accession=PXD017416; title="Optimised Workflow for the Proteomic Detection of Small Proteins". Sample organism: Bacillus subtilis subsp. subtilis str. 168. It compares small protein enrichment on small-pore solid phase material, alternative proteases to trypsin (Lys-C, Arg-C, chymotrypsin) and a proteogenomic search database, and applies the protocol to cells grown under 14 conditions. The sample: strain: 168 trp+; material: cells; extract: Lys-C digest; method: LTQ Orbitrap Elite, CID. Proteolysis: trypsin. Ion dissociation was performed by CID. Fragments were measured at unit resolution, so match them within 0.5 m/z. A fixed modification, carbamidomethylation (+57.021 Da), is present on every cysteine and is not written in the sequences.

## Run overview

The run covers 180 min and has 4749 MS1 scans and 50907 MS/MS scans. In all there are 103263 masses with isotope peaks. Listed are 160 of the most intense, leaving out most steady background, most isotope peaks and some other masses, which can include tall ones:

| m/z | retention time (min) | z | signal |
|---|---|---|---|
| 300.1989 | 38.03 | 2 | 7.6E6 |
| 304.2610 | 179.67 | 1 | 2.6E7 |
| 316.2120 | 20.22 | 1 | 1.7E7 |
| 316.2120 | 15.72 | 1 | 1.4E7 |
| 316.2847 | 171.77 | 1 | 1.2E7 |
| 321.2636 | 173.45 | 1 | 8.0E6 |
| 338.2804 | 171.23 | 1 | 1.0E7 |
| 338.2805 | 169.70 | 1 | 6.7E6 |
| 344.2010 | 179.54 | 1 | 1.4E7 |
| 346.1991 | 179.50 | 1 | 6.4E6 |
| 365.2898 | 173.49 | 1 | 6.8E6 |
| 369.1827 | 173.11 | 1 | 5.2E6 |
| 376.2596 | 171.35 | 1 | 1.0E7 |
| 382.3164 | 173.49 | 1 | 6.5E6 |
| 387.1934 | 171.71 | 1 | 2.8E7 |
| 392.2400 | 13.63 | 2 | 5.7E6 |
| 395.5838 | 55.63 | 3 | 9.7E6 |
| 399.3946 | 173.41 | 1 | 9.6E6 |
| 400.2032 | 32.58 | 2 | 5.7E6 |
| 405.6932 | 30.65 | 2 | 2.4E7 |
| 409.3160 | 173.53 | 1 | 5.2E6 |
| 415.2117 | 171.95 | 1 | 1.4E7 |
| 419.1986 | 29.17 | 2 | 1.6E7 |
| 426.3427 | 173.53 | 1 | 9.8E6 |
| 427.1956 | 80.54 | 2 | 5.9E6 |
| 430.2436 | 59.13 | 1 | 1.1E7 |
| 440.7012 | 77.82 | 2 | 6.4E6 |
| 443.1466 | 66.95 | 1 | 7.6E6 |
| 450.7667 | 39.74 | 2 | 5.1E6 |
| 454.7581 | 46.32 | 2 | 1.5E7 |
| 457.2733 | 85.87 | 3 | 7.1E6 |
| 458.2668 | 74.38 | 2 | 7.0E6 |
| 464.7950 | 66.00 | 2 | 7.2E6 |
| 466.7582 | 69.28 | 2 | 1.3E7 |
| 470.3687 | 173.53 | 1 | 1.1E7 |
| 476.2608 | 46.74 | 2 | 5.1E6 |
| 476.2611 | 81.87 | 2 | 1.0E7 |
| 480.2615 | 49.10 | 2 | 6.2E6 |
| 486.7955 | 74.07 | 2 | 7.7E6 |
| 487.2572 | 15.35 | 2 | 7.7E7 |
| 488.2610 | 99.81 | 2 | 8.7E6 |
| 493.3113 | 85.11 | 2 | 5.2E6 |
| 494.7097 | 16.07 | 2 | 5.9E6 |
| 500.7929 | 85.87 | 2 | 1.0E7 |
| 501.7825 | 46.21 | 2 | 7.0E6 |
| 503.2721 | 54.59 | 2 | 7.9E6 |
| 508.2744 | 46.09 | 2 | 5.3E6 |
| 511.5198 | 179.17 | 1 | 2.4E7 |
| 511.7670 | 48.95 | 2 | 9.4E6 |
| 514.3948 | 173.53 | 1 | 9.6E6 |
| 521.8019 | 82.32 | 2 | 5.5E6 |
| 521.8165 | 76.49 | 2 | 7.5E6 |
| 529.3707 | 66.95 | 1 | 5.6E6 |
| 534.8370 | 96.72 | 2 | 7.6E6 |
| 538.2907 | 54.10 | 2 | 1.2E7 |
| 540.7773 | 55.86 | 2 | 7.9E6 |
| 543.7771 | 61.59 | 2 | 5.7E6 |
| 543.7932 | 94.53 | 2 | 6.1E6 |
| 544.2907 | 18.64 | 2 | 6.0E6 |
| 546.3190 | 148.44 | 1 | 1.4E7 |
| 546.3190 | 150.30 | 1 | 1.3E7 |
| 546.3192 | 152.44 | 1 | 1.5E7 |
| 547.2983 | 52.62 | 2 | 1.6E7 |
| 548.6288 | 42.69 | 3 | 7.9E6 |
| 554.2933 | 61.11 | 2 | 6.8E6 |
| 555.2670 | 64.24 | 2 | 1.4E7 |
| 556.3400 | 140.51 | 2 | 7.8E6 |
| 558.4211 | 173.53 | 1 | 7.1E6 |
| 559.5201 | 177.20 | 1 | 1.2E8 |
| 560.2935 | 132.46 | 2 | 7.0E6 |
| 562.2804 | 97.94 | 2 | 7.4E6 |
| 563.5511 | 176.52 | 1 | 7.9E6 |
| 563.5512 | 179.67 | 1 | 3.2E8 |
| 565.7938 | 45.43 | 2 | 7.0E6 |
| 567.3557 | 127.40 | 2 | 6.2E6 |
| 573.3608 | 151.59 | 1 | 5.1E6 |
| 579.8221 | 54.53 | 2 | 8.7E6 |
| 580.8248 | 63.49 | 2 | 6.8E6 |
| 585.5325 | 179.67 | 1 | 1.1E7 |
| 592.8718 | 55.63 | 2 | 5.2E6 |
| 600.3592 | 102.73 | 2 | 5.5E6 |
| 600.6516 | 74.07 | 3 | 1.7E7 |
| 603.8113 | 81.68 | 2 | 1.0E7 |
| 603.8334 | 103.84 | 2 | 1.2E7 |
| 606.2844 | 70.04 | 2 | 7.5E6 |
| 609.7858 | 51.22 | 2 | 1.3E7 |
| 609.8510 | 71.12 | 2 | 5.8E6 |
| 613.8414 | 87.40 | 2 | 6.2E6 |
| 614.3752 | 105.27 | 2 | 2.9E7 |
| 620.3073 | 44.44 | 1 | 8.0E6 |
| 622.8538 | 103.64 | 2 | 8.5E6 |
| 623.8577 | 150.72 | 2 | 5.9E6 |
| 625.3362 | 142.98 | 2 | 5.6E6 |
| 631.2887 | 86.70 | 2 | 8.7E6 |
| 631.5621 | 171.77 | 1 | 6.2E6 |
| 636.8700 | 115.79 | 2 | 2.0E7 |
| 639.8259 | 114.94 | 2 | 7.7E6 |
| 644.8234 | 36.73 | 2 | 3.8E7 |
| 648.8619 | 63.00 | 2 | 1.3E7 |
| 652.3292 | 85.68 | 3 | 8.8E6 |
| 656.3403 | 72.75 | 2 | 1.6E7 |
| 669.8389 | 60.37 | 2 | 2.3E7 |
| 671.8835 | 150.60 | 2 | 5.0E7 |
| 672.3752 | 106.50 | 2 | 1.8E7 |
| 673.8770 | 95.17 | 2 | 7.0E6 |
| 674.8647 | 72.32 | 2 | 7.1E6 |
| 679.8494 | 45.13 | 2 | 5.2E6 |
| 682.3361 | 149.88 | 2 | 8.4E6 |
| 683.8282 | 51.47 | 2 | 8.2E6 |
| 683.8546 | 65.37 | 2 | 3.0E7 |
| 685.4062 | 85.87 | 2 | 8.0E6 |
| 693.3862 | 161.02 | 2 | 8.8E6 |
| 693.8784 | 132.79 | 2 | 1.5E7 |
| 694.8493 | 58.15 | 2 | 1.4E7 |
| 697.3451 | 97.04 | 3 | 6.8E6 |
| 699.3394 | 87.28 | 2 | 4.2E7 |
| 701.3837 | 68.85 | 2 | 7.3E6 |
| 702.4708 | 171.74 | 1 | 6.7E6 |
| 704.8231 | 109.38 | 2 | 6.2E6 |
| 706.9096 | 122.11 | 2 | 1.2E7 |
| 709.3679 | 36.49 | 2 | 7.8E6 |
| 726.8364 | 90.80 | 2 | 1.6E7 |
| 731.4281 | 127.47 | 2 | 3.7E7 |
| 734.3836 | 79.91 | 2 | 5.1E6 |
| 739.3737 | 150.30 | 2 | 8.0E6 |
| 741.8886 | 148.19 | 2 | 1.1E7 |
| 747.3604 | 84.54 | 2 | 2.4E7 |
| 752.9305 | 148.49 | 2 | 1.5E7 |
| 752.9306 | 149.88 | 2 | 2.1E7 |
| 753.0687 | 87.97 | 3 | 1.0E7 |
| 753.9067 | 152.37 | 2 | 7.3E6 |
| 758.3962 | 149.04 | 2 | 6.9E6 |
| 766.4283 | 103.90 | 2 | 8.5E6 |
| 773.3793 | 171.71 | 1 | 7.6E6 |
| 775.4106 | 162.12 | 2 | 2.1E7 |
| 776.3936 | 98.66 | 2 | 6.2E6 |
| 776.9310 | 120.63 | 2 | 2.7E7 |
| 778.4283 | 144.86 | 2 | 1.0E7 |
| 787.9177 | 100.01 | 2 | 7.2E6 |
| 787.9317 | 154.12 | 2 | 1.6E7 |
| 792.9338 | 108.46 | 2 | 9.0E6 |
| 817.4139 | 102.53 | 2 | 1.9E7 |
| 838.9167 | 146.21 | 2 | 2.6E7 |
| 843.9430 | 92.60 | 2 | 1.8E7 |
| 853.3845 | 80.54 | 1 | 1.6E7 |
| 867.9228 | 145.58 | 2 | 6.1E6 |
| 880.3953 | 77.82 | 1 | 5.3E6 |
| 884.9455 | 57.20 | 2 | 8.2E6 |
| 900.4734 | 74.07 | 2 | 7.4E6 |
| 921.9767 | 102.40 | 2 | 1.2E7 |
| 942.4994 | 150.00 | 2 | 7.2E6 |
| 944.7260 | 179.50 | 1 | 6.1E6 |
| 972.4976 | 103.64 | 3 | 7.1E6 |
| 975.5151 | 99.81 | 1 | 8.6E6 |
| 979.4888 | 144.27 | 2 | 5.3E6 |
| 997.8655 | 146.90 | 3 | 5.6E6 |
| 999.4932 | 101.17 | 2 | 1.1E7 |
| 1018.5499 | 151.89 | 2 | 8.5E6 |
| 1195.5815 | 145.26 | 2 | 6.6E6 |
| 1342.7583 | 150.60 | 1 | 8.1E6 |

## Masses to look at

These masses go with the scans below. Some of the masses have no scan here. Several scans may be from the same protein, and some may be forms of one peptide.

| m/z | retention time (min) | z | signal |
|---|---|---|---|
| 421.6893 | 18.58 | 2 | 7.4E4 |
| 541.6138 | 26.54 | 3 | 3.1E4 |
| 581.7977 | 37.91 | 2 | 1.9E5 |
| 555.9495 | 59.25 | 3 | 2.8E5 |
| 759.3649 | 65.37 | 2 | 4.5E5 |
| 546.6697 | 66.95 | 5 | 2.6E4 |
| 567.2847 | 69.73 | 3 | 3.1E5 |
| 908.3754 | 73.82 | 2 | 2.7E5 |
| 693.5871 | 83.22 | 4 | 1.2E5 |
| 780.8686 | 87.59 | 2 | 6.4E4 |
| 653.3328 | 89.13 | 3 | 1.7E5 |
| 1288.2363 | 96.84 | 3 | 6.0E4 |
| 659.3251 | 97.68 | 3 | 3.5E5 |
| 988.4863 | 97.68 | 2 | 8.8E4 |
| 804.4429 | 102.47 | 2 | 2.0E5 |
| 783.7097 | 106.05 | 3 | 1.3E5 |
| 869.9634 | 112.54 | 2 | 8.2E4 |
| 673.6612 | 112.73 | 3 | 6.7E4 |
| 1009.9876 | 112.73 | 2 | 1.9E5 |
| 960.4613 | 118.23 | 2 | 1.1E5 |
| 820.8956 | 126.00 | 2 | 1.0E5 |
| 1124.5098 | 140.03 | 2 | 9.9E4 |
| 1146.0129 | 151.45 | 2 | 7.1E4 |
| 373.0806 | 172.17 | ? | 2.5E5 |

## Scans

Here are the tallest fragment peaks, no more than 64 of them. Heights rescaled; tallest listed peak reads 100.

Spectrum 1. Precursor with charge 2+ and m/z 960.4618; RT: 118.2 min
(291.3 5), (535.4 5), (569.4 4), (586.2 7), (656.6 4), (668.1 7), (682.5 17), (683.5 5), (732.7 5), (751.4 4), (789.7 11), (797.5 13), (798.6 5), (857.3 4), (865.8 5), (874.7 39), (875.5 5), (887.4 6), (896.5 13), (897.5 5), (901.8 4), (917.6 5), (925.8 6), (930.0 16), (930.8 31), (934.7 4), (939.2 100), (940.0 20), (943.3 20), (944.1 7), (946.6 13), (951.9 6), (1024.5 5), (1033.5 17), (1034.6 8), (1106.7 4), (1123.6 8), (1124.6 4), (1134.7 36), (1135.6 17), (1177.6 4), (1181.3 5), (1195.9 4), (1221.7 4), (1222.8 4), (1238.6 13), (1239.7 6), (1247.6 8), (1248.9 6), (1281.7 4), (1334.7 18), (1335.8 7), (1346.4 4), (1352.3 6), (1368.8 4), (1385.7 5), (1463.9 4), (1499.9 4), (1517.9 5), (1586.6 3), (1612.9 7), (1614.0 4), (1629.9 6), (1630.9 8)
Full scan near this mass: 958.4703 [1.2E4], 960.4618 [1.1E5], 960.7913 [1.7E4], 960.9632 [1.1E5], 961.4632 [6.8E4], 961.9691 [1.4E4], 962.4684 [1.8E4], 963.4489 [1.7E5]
Plausible peptides: {"(carb)-EGLNESITHVDFMIGSK": "probable, 85%"}
Fragment ions: y(3) at 291.3, y(5) at 535.4, b(5) at 586.2, y(12)++ at 668.1, y(6) at 682.5, y(6) isotope at 683.5, y(14)++ at 789.7, y(7) at 797.5, y(7) isotope at 798.6, y(16)++ at 874.7, b(8) at 887.4, y(8) at 896.5, y(8) isotope at 897.5, b(9) at 1024.5, y(9) at 1033.5, y(9) isotope at 1034.6, b(10)-NH3 at 1106.7, b(10) at 1123.6, b(10) isotope at 1124.6, y(10) at 1134.7, y(10) isotope at 1135.6, b(11)-NH3 at 1221.7, b(11)-NH3 isotope at 1222.8, b(11) at 1238.6, b(11) isotope at 1239.7, y(11) at 1247.6, y(12) at 1334.7, y(12) isotope at 1335.8, b(12)-NH3 at 1368.8, b(12) at 1385.7, y(13) at 1463.9, b(14)-NH3 at 1612.9, b(14)-NH3 isotope at 1614.0, b(14) at 1629.9

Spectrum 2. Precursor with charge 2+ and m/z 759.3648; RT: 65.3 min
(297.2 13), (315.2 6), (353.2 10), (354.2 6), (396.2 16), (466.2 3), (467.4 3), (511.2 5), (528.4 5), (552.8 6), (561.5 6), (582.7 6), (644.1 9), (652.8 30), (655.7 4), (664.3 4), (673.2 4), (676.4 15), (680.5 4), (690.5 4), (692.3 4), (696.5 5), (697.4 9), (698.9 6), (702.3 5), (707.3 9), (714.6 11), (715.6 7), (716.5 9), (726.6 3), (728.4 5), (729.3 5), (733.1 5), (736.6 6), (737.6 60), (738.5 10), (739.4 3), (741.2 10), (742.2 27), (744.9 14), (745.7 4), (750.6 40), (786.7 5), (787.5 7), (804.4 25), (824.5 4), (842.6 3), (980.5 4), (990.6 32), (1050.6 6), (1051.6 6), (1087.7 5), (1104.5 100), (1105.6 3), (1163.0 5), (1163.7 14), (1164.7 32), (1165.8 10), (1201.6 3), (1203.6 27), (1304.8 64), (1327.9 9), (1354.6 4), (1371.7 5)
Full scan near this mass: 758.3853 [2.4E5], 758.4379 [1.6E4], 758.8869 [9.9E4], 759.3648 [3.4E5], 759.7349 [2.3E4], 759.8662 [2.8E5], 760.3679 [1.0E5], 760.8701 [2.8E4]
Plausible peptides: {"NVTVNWQDDEVAK": "secure, 99%"}
Fragment ions: b(3)-H2O at 297.2, b(3) at 315.2, b(4)-H2O at 396.2, b(5)-NH3 at 511.2, b(5) at 528.4, y(9)++ at 552.8, y(5) at 561.5, y(11)-H2O++ at 644.1, y(11)++ at 652.8, y(6) at 676.4, b(6)-H2O at 696.5, b(6)-NH3 at 697.4, b(6) at 714.6, precursor-H2O++ at 750.6, y(7)-NH3 at 787.5, y(7) at 804.4, b(7)-H2O at 824.5, b(7) at 842.6, y(8) at 990.6, y(9)-NH3 at 1087.7, y(9) at 1104.5, y(9) isotope at 1105.6, b(10) at 1201.6, y(10) at 1203.6, y(11) at 1304.8, b(12)-NH3 at 1354.6, b(12) at 1371.7

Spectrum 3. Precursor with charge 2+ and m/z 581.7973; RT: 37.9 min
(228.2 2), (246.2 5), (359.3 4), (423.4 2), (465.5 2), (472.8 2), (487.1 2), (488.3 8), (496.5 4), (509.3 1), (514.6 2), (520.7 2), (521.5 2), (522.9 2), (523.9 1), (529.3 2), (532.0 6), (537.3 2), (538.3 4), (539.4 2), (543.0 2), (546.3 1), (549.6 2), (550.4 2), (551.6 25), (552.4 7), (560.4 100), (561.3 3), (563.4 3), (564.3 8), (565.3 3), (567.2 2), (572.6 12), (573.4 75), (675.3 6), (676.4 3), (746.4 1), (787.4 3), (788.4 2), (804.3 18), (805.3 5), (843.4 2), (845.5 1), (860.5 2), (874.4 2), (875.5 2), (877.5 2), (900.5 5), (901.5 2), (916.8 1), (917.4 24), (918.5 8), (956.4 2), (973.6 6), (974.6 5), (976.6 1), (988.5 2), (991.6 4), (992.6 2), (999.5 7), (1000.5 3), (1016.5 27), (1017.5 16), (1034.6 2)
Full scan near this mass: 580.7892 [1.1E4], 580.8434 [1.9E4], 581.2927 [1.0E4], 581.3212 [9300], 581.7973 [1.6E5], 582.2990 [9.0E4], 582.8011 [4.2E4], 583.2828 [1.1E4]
Plausible peptides: {"(carb)-QMSREELVK": "probable, 90%"}
Fragment ions: y(2)-H2O at 228.2, y(2) at 246.2, y(3) at 359.3, y(4) at 488.3, precursor-H2O++ at 572.6, b(5) at 675.3, b(5) isotope at 676.4, b(6)-NH3 at 787.4, b(6) at 804.3, b(6) isotope at 805.3, y(7) at 860.5, b(7)-NH3 at 900.5, b(7)-NH3 isotope at 901.5, b(7) at 917.4, b(7) isotope at 918.5, y(8)-H2O at 973.6, a(8) at 988.5, y(8) at 991.6, y(8) isotope at 992.6, b(8)-NH3 at 999.5, b(8)-NH3 isotope at 1000.5, b(8) at 1016.5, b(8) isotope at 1017.5

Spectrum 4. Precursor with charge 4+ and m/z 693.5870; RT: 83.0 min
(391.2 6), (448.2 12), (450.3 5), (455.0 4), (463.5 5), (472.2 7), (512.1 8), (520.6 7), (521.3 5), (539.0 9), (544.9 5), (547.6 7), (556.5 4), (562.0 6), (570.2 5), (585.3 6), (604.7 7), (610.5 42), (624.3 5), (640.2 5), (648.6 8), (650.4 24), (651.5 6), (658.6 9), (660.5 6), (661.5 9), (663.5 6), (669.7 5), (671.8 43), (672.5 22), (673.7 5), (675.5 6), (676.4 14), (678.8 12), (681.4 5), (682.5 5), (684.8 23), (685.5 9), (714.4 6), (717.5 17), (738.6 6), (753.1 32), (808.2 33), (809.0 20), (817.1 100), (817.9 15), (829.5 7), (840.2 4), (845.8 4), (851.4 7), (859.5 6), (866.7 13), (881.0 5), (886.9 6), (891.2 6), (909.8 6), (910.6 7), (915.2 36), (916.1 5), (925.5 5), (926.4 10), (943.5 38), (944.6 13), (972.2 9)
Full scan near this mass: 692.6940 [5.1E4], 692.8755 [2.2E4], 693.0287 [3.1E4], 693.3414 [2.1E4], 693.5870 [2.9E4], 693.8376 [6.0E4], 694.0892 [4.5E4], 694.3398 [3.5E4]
Plausible peptides: {"(carb)-ATRVNEDNPVQAWINHDQNLHEK": "favoured, 65%"}
Fragment ions: b(5) at 585.3, y(15)+++ at 610.5, y(16)+++ at 648.6, b(6) at 714.4, y(11)++ at 717.5, y(12)++ at 753.1, y(13)++ at 817.1, b(7) at 829.5, y(14)++ at 866.7, y(15)++ at 915.2, b(8)-NH3 at 926.4, b(8) at 943.5, b(8) isotope at 944.6, y(16)++ at 972.2

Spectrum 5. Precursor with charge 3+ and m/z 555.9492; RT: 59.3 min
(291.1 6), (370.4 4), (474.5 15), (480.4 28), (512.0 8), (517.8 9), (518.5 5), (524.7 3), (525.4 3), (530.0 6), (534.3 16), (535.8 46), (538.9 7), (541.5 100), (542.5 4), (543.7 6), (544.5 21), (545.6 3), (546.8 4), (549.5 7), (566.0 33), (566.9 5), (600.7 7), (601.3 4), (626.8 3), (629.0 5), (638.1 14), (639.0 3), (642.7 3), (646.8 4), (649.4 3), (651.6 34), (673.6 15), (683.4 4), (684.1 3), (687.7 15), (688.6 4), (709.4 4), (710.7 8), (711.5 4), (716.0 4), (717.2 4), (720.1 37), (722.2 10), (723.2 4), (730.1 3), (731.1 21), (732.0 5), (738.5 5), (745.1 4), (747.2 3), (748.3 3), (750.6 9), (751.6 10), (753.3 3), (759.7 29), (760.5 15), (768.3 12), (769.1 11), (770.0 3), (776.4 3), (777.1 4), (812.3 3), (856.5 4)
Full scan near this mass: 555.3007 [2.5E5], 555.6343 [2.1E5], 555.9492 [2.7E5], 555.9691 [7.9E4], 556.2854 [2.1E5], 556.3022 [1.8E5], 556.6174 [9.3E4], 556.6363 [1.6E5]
Plausible peptides: {"(carb)-ALHTYRQYIQSDK": "favoured, 80%"}
Fragment ions: y(11)+++ at 480.4, y(10)++ at 651.6, y(11)++ at 720.1, b(12)-H2O++ at 751.6, y(6) at 753.3

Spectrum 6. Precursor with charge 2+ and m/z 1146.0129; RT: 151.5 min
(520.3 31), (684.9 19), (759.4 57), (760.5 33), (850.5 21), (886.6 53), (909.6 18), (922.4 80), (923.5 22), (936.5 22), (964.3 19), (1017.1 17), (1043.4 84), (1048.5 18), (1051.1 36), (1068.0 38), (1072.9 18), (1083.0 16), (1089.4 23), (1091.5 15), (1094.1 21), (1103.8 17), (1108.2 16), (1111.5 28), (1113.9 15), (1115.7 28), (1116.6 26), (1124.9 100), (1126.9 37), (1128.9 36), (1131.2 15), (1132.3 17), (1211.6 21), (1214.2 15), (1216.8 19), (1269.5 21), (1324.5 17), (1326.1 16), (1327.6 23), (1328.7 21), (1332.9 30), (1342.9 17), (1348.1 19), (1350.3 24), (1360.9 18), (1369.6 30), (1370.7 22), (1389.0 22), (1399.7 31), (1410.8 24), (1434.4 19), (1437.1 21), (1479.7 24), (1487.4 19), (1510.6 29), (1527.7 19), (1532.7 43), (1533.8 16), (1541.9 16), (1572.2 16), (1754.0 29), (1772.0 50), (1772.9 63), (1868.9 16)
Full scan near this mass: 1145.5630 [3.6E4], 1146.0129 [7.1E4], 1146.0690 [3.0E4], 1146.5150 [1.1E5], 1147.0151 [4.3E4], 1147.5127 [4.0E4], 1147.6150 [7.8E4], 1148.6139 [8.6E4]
Plausible peptides: {"(carb)-YELAPFEAFEEYPEWEAK": "outside chance, 35%"}
Fragment ions: b(4) at 520.3, y(6) at 759.4, y(6) isotope at 760.5, y(14)++ at 886.6, y(7) at 922.4, y(7) isotope at 923.5, a(8) at 936.5, y(17)++ at 1043.4, b(9) at 1111.5, y(10) at 1327.6, y(10) isotope at 1328.7, b(11) at 1369.6, b(11) isotope at 1370.7, y(12)-NH3 at 1510.6, y(12) at 1527.7, b(12) at 1532.7, b(12) isotope at 1533.8, y(14) at 1772.0, y(14) isotope at 1772.9

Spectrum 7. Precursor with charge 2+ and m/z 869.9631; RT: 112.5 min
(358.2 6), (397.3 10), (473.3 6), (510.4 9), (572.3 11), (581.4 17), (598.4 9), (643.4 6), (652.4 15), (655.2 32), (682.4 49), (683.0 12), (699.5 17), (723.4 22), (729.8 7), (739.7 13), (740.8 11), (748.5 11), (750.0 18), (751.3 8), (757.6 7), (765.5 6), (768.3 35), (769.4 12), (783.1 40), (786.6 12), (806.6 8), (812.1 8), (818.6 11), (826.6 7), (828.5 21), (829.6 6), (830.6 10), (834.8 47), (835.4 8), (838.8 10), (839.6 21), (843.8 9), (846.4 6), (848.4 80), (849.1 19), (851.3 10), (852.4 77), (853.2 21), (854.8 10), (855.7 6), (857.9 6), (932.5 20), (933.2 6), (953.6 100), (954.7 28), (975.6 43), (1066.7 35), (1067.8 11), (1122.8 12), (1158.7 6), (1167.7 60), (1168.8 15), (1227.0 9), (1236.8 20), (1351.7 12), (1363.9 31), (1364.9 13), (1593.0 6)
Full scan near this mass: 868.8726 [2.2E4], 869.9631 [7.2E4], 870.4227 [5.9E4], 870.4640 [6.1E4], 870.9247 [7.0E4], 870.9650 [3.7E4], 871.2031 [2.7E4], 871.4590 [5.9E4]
Plausible peptides: {"(carb)-MSNPVTITEAAALHIK": "favoured, 80%"}
Fragment ions: b(3)-H2O at 358.2, y(3) at 397.3, b(4) at 473.3, y(4) at 510.4, b(5) at 572.3, y(5) at 581.4, y(6) at 652.4, b(6)-H2O at 655.2, y(13)++ at 682.4, y(7) at 723.4, y(14)++ at 739.7, b(7)-H2O at 768.3, y(15)++ at 783.1, b(7) at 786.6, y(8)-NH3 at 835.4, y(8) at 852.4, y(8) isotope at 853.2, y(9) at 953.6, y(9) isotope at 954.7, y(10) at 1066.7, y(10) isotope at 1067.8, b(11) at 1158.7, y(11) at 1167.7, y(11) isotope at 1168.8, y(13) at 1363.9, y(13) isotope at 1364.9, b(15) at 1593.0

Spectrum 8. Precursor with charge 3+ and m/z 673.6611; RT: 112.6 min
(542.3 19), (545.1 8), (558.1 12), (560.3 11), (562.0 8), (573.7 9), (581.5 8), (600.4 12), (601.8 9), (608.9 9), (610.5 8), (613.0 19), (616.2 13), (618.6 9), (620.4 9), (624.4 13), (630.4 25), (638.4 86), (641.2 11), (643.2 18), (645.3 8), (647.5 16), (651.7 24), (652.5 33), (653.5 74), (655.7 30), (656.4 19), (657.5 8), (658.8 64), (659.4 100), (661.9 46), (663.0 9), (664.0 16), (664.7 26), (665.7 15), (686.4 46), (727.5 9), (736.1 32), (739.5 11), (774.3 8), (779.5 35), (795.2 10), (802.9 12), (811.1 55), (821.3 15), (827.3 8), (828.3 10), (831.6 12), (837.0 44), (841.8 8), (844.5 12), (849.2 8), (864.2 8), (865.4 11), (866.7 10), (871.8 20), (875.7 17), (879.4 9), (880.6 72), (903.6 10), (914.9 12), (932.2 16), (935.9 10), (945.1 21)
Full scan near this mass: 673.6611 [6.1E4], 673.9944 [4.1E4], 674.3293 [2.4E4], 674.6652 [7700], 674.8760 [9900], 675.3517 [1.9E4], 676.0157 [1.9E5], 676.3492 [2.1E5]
Plausible peptides: {"(carb)-SESDSVFDQHGITVLVDK": "favoured, 70%"}
Fragment ions: y(11)++ at 613.0, y(12)++ at 686.4, y(13)++ at 736.1, y(14)++ at 779.5, b(7) at 795.2, y(15)++ at 837.0, y(8) at 844.5, b(16)++ at 879.4, y(16)++ at 880.6, y(17)++ at 945.1

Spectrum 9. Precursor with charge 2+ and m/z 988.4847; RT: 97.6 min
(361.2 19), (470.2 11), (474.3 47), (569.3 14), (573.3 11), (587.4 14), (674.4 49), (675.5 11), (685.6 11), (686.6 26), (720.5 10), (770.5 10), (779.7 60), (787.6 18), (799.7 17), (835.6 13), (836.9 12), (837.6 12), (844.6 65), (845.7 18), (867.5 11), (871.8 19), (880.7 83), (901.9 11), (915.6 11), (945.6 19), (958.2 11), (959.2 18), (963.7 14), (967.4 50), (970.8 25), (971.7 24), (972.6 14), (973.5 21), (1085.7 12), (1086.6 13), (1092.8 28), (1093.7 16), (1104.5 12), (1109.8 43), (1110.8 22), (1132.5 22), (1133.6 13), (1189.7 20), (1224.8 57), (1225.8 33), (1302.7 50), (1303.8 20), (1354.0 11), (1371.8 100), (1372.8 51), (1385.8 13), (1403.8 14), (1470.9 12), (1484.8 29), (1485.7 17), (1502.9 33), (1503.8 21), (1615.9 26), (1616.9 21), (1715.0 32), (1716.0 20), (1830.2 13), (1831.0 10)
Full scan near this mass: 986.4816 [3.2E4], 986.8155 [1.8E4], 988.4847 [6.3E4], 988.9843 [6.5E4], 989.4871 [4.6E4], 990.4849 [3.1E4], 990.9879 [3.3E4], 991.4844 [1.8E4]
Plausible peptides: {"SESDSVFDQHGITVLVDK": "secure, 99%"}
Fragment ions: y(3) at 361.2, y(4) at 474.3, y(6) at 674.4, y(6) isotope at 675.5, y(12)++ at 686.6, y(7)-NH3 or y(14)-H2O++ at 770.5, y(14)++ at 779.7, y(7) at 787.6, y(8) at 844.6, y(8) isotope at 845.7, b(8) at 867.5, y(16)++ at 880.7, b(17)++ at 915.6, y(9)-H2O at 963.7, y(10)-NH3 at 1092.8, y(10)-NH3 isotope at 1093.7, y(10) at 1109.8, y(10) isotope at 1110.8, b(10) at 1132.5, b(10) isotope at 1133.6, b(11) at 1189.7, y(11) at 1224.8, y(11) isotope at 1225.8, b(12) at 1302.7, b(12) isotope at 1303.8, y(12) at 1371.8, y(12) isotope at 1372.8, b(13)-H2O at 1385.8, b(13) at 1403.8, y(13) at 1470.9, b(14)-H2O at 1484.8, b(14) at 1502.9, b(14) isotope at 1503.8, b(15) at 1615.9, b(15) isotope at 1616.9, b(16) at 1715.0, b(16) isotope at 1716.0

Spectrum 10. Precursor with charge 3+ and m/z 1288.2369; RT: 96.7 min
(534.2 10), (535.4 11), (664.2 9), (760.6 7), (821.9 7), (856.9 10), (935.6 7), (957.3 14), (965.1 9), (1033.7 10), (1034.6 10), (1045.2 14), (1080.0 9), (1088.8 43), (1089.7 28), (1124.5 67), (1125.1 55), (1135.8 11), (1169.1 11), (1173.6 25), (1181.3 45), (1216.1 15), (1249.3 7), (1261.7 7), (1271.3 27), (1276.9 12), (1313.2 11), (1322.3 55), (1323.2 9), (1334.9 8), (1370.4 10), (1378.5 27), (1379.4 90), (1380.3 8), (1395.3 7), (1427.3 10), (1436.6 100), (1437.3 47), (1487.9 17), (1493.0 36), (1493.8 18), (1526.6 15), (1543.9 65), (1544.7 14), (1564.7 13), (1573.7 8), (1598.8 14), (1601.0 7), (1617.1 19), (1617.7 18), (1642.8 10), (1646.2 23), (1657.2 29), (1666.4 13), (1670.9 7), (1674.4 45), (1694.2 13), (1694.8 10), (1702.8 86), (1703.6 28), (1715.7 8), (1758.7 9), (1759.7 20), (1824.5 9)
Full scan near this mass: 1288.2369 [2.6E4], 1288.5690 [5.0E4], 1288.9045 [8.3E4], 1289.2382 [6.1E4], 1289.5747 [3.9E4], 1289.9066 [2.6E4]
Plausible peptides: {"QSMLGGGFTIDNPNAIASCGCGSSFRTATNAGKPEEC": "probable, 90%"}
Fragment ions: y(4) at 534.2, y(18)++ at 965.1, y(19)++ at 1045.2, y(20)++ at 1088.8, y(23)++ at 1216.1, b(26)-H2O++ at 1334.9, y(26)++ at 1378.5, y(27)-H2O++ at 1427.3, y(27)++ at 1436.6, y(28)++ at 1493.0, b(16)-H2O at 1598.8, b(32)++ at 1601.0, y(30)++ at 1617.1, b(17)-NH3 at 1670.9, y(16)-NH3 at 1694.8, y(34)++ at 1758.7, y(35)++ at 1824.5

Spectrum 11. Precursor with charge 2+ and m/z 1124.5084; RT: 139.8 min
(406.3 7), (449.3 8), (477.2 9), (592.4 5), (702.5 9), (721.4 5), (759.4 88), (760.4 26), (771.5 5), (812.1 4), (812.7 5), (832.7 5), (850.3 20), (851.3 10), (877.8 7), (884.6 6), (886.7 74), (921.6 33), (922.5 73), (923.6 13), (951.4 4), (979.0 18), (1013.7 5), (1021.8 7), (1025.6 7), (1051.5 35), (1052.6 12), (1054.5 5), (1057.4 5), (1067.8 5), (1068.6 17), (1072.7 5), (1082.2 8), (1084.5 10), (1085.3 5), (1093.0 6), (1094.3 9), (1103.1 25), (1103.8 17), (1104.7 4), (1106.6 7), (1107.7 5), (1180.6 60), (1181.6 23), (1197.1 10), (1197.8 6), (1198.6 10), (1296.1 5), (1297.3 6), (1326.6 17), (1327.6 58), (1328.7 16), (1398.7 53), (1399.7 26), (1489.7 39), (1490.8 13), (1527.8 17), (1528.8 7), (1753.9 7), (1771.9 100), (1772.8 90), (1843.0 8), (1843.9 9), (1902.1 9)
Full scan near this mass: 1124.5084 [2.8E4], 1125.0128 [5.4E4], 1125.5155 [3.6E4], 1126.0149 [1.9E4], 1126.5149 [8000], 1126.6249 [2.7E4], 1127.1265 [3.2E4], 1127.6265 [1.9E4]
Plausible peptides: {"YELAPFEAFEEYPEWEAK": "secure, 99%"}
Fragment ions: b(3) at 406.3, a(4) at 449.3, b(4) at 477.2, b(6) at 721.4, y(6) at 759.4, y(6) isotope at 760.4, b(7) at 850.3, b(7) isotope at 851.3, y(14)++ at 886.7, b(8) at 921.6, y(7) at 922.5, y(7) isotope at 923.6, y(8) at 1051.5, y(8) isotope at 1052.6, b(9) at 1068.6, y(9) at 1180.6, y(9) isotope at 1181.6, b(11) at 1326.6, y(10) at 1327.6, y(10) isotope at 1328.7, y(11) at 1398.7, y(11) isotope at 1399.7, b(12) at 1489.7, b(12) isotope at 1490.8, y(12) at 1527.8, y(12) isotope at 1528.8, y(14)-H2O at 1753.9, y(14) at 1771.9, y(14) isotope at 1772.8, y(15) at 1843.0, y(15) isotope at 1843.9

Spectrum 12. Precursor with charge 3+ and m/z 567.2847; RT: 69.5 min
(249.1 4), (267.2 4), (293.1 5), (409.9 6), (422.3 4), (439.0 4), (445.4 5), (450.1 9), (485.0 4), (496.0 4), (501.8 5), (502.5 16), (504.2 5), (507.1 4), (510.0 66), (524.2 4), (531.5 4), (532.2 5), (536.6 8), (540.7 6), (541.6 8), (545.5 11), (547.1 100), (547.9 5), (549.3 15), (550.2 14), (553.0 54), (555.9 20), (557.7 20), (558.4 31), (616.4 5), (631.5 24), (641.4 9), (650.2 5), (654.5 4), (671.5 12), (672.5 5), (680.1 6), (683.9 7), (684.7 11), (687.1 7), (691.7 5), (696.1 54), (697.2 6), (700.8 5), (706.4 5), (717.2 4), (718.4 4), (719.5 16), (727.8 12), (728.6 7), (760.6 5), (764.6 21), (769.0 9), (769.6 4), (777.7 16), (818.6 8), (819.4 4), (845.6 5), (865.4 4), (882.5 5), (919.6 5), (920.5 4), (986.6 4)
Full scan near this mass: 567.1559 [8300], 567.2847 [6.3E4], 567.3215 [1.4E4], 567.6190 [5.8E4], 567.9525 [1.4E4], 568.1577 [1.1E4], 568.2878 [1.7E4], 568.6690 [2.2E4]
Plausible peptides: {"(carb)-EHEEENAFLRVGVK": "probable, 85%"}
Fragment ions: y(7)++ at 409.9, y(8)++ at 445.4, y(9)++ at 502.5, y(13)+++ at 510.0, y(5) at 558.4, y(11)++ at 631.5, y(6)-NH3 at 654.5, y(6) at 671.5, y(6) isotope at 672.5, y(12)++ at 696.1, b(12)++ at 727.8, y(13)++ at 764.6, b(13)++ at 777.7, y(7) at 818.6, y(7) isotope at 819.4, b(7) at 882.5

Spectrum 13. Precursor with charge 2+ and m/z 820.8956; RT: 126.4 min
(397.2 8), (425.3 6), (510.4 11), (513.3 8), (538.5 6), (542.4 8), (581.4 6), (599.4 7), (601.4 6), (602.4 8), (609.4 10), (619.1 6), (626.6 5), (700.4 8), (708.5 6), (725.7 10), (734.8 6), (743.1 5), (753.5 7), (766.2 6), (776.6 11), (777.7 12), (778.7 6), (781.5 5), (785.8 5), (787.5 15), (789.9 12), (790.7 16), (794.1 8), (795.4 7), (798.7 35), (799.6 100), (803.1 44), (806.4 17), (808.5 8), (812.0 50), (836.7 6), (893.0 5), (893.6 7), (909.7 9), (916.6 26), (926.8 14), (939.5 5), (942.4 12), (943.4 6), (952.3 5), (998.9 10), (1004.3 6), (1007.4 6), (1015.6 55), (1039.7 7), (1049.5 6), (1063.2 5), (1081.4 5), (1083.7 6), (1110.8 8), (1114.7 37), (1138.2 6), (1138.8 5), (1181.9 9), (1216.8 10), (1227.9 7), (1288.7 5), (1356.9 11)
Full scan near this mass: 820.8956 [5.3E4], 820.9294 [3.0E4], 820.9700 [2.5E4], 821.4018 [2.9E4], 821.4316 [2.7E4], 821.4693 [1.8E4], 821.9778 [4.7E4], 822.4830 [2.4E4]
Plausible peptides: {"(carb)-ESLDIMNGTVIDYK": "outside chance, 35%"}
Fragment ions: y(3) at 425.3, y(4) at 538.5, b(5) at 601.4, y(7) at 795.4, precursor-H2O++ at 812.0, y(8) at 909.7, b(9) at 1004.3, b(11) at 1216.8

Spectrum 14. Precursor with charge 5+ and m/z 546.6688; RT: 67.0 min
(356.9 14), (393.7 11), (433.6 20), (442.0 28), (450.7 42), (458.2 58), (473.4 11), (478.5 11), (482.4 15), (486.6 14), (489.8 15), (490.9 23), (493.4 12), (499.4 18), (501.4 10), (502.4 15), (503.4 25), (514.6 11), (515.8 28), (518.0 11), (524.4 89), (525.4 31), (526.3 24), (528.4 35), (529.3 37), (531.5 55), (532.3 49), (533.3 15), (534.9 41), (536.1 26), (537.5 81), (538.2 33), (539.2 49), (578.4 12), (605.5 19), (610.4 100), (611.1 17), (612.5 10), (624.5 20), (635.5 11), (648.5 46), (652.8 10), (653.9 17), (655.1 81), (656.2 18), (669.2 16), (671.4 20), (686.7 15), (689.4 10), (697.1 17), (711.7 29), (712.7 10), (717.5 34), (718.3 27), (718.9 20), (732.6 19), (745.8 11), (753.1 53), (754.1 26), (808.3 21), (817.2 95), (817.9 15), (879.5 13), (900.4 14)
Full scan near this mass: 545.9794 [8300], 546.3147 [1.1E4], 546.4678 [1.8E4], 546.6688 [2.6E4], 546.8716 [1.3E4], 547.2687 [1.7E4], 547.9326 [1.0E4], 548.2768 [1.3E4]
Plausible peptides: {"ATRVNEDNPVQAWINHDQNLHEK at M+1": "probable, 90%"}
Fragment ions: b(7)++ at 393.7, b(8)++ at 450.7, b(9)++ at 499.4, y(15)+++ at 610.4, b(12)++ or y(16)+++ at 648.5, b(6) at 671.4, y(11)++ at 717.5, y(12)++ at 753.1, y(13)++ at 817.2, b(8) at 900.4

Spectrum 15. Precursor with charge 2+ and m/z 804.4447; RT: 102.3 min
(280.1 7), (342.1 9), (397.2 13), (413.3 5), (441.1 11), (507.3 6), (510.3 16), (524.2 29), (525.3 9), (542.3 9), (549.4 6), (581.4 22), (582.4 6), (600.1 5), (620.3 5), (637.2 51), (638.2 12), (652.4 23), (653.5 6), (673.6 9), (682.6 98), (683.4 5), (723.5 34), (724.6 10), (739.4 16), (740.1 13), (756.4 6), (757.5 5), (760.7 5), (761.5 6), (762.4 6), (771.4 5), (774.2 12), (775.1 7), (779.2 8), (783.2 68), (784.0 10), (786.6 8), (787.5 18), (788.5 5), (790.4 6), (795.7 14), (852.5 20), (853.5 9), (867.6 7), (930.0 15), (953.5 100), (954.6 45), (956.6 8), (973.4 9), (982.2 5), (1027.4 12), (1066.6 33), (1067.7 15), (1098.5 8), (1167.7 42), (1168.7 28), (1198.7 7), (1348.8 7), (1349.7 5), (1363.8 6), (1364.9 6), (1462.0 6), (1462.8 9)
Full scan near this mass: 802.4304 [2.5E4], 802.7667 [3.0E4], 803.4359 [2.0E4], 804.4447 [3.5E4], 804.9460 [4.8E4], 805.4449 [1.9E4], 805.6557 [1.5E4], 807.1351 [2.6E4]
Plausible peptides: {"(carb)-SNPVTITEAAALHIK": "probable, 85%"}
Fragment ions: b(3) at 342.1, y(3) at 397.2, a(4) at 413.3, b(4) at 441.1, y(4) at 510.3, b(5)-H2O at 524.2, b(5) at 542.3, y(5) at 581.4, y(5) isotope at 582.4, b(6)-H2O at 637.2, b(6)-H2O isotope at 638.2, y(6) at 652.4, y(6) isotope at 653.5, y(13)-H2O++ at 673.6, y(13)++ at 682.6, y(7) at 723.5, y(7) isotope at 724.6, b(7)-NH3 or y(14)++ at 739.4, b(7) at 756.4, precursor-H2O++ at 795.7, y(8) at 852.5, y(8) isotope at 853.5, b(8)-H2O at 867.6, y(9) at 953.5, y(9) isotope at 954.6, b(9) at 956.6, b(10) at 1027.4, y(10) at 1066.6, y(10) isotope at 1067.7, b(11) at 1098.5, y(11) at 1167.7, y(11) isotope at 1168.7, b(13) at 1348.8, b(13) isotope at 1349.7, y(13) at 1363.8, y(13) isotope at 1364.9, b(14) at 1462.0

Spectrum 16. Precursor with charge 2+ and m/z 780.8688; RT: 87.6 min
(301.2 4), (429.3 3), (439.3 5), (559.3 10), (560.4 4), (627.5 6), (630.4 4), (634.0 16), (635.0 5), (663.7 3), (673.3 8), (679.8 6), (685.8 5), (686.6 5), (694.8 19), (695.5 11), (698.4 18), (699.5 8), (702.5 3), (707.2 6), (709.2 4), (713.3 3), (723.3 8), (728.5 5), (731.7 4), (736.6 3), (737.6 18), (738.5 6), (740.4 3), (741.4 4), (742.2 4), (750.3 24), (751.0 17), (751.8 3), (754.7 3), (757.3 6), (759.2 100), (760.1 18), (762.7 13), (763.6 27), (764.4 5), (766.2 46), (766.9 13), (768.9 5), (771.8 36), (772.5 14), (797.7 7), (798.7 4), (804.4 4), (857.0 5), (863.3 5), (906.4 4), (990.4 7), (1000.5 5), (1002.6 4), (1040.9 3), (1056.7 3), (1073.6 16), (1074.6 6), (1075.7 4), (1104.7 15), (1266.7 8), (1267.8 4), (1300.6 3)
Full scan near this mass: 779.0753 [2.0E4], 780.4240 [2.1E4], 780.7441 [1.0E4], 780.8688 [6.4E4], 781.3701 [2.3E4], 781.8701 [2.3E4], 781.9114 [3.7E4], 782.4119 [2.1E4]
Plausible peptides: {"(carb)-NVTVNWQDDEVAK": "uncertain, 40%"}
Fragment ions: b(4)-H2O at 439.3, y(12)++ at 702.5, b(6)-NH3 at 740.4, b(6) at 757.3, precursor-H2O++ at 771.8, y(7) at 804.4, y(8) at 990.4, b(8) at 1000.5, y(9) at 1104.7

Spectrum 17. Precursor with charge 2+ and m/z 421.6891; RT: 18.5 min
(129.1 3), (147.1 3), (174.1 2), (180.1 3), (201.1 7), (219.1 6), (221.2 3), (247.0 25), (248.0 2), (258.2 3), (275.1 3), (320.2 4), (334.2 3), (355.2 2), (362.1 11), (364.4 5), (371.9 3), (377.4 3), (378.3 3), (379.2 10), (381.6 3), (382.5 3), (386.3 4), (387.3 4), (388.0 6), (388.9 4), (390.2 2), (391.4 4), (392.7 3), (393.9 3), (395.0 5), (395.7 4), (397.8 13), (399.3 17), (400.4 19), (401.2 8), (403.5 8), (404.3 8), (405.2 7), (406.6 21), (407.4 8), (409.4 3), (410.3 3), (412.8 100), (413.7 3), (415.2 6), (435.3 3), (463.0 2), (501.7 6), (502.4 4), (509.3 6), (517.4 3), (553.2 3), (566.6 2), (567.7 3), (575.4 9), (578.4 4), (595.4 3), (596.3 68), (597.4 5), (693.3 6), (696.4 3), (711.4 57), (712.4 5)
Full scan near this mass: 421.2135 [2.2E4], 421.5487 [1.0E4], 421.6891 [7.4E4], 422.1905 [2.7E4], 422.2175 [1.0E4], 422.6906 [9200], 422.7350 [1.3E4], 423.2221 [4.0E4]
Plausible peptides: {"MDSFSQK": "secure, 99%"}
Fragment ions: y(1) at 147.1, a(2) at 219.1, b(2) at 247.0, y(2)-NH3 at 258.2, y(2) at 275.1, b(3) at 334.2, y(3) at 362.1, precursor-H2O++ at 412.8, y(4) at 509.3, y(5)-H2O at 578.4, y(5) at 596.3, y(5) isotope at 597.4, y(6)-H2O at 693.3, y(6) at 711.4, y(6) isotope at 712.4

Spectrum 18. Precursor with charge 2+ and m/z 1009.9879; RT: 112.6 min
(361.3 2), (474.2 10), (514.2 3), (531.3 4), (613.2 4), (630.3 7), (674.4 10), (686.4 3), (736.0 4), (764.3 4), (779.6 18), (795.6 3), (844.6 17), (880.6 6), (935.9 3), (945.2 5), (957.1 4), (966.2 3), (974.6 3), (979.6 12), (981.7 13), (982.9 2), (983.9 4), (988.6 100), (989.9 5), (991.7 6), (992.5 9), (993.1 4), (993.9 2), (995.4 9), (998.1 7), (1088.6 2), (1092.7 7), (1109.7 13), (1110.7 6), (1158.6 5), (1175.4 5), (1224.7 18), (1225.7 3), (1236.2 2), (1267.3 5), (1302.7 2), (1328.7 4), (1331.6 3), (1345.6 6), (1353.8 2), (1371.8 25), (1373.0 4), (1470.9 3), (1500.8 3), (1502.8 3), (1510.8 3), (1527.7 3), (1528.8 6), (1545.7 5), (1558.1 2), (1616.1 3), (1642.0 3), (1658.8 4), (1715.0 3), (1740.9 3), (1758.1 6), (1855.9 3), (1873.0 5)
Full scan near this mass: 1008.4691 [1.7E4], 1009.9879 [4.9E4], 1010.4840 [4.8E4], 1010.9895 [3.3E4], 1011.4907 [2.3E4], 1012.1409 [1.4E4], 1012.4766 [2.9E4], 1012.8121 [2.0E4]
Against scan 9, the neutral mass is about 43.01 Da heavier. Shared peaks include scan 9's y(8), y(10), y(11), y(12), y(12)++, y(13), y(14)++ and y(16)++. Shifted by that mass: that scan's b(10) to 1175.4, b(12) to 1345.6, b(14) to 1545.7, b(15) to 1658.8, b(16) to 1758.1.
Plausible peptides: {"(carb)-SESDSVFDQHGITVLVDK": "probable, 85%"}
Fragment ions: y(3) at 361.3, y(4) at 474.2, b(5)-H2O at 531.3, b(6)-H2O at 630.3, y(6) at 674.4, y(12)++ at 686.4, y(13)++ at 736.0, y(14)++ at 779.6, y(8) at 844.6, y(16)++ at 880.6, y(17)++ at 945.2, y(9) at 981.7, y(10)-NH3 at 1092.7, y(10) at 1109.7, y(10) isotope at 1110.7, b(10)-NH3 at 1158.6, b(10) at 1175.4, y(11) at 1224.7, y(11) isotope at 1225.7, b(12)-NH3 at 1328.7, b(12) at 1345.6, y(12)-H2O at 1353.8, y(12) at 1371.8, y(12) isotope at 1373.0, y(13) at 1470.9, b(14)-H2O at 1527.7, b(14)-NH3 at 1528.8, b(14) at 1545.7, b(15) at 1658.8, b(16)-NH3 at 1740.9, b(16) at 1758.1, b(17)-NH3 at 1855.9, b(17) at 1873.0

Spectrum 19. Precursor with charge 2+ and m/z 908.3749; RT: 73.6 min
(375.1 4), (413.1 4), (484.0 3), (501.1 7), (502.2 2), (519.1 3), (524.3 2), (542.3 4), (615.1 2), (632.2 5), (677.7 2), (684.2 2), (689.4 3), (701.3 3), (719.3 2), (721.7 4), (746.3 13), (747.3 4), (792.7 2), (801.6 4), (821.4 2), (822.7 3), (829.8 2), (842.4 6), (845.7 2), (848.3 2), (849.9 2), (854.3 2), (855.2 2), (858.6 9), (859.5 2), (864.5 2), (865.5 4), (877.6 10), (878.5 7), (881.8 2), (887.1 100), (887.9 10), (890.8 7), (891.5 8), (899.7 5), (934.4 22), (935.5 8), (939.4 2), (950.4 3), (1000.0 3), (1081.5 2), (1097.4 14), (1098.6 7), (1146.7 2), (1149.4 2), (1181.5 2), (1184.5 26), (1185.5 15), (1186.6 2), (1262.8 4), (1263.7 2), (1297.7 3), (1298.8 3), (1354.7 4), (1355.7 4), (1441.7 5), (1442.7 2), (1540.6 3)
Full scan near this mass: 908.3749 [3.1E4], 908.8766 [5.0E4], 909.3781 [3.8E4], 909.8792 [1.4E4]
Plausible peptides: {"(carb)-GGGCSGLSYGMGFEHEK": "probable, 85%"}
Fragment ions: b(4) at 375.1, y(3) at 413.1, b(6)-H2O at 501.1, b(6)-H2O isotope at 502.2, b(6) at 519.1, y(4)-H2O at 524.3, y(4) at 542.3, b(7) at 632.2, y(5) at 689.4, b(8)-H2O at 701.3, b(8) at 719.3, y(6) at 746.3, y(6) isotope at 747.3, y(15)++ at 829.8, a(9) at 854.3, y(16)++ at 858.6, b(9)-H2O at 864.5, y(7) at 877.6, y(7) isotope at 878.5, y(8) at 934.4, y(8) isotope at 935.5, b(10) at 939.4, y(9) at 1097.4, y(9) isotope at 1098.6, y(10) at 1184.5, y(10) isotope at 1185.5, y(11) at 1297.7, y(12) at 1354.7, y(12) isotope at 1355.7, y(13) at 1441.7, y(13) isotope at 1442.7, b(15) at 1540.6

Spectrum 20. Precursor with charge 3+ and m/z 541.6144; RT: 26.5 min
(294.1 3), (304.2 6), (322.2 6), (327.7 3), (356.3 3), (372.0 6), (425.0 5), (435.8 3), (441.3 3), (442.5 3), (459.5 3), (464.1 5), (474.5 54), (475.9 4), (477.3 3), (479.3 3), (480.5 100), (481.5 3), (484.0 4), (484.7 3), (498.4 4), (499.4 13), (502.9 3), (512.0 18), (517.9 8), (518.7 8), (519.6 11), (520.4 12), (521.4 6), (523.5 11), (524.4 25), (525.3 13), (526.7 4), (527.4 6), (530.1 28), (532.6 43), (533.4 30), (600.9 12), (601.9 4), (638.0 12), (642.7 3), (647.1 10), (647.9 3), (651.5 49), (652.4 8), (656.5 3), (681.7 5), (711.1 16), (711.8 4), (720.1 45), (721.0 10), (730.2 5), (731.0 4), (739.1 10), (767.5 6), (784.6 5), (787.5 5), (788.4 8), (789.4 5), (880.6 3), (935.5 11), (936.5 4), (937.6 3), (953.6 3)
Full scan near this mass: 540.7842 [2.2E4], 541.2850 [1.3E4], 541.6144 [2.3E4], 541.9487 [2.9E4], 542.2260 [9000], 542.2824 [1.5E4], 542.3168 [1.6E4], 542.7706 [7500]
Plausible peptides: {"ALHTYRQYIQSDK": "secure, 99%"}
Fragment ions: b(3)-H2O at 304.2, b(3) at 322.2, b(7)++ at 435.8, y(7)++ at 441.3, y(4) at 477.3, y(11)+++ at 480.5, y(8)++ at 519.6, y(9)++ at 600.9, b(10)++ at 638.0, y(10)++ at 651.5, y(11)++ at 720.1, b(12)++ at 739.1

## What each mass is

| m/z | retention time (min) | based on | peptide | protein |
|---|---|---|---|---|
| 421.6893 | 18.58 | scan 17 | MDSFSQK | ampS |
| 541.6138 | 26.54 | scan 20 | ALHTYRQYIQSDK | ampS |
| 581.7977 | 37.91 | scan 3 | (carb)-QMSREELVK | ampS |
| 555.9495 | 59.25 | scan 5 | (carb)-ALHTYRQYIQSDK (uncertain) | ampS, if the peptide is right |
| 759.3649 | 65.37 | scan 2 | NVTVNWQDDEVAK | ampS |
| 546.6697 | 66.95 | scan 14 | ATRVNEDNPVQAWINHDQNLHEK at M+1 | ampS |
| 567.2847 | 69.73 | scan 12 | (carb)-EHEEENAFLRVGVK | sufA |
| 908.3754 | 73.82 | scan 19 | (carb)-GGGCSGLSYGMGFEHEK | sufA |
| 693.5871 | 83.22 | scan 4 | (carb)-ATRVNEDNPVQAWINHDQNLHEK (uncertain) | ampS, if the peptide is right |
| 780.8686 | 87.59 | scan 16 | (carb)-NVTVNWQDDEVAK (only a guess) | ampS, if the peptide is right |
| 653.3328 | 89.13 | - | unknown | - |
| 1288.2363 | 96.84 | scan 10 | QSMLGGGFTIDNPNAIASCGCGSSFRTATNAGKPEEC | sufA |
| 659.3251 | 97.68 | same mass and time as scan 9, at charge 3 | SESDSVFDQHGITVLVDK | sufA |
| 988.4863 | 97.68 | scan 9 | SESDSVFDQHGITVLVDK | sufA |
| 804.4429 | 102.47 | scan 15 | (carb)-SNPVTITEAAALHIK | sufA |
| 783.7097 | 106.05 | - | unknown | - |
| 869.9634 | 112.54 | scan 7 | (carb)-MSNPVTITEAAALHIK (uncertain) | sufA, if the peptide is right |
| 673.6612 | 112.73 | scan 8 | (carb)-SESDSVFDQHGITVLVDK (uncertain) | sufA, if the peptide is right |
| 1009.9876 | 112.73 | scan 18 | (carb)-SESDSVFDQHGITVLVDK | sufA |
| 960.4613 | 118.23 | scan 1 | (carb)-EGLNESITHVDFMIGSK | ampS |
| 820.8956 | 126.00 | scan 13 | (carb)-ESLDIMNGTVIDYK (only a guess) | sufA, if the peptide is right |
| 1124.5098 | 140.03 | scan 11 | YELAPFEAFEEYPEWEAK | ampS |
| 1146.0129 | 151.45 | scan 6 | (carb)-YELAPFEAFEEYPEWEAK (only a guess) | ampS, if the peptide is right |
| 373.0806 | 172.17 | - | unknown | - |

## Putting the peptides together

- Scans 1, 2, 3, 11, 14, 17 and 20: 7 peptides of Aminopeptidase AmpS (ampS, P39762). These scans cover residues 1-7, 54-66, 69-86, 127-139, 176-198 and 361-386 of its 410 residues. Scans 4, 5, 6 and 16 may belong here too.
- Scans 9, 10, 12, 15, 18 and 19: 5 peptides of Uncharacterized protein SufA (sufA, O32113). These scans cover residues 2-16, 21-69 and 84-120 of its 120 residues. Scans 7, 8 and 13 may belong here too.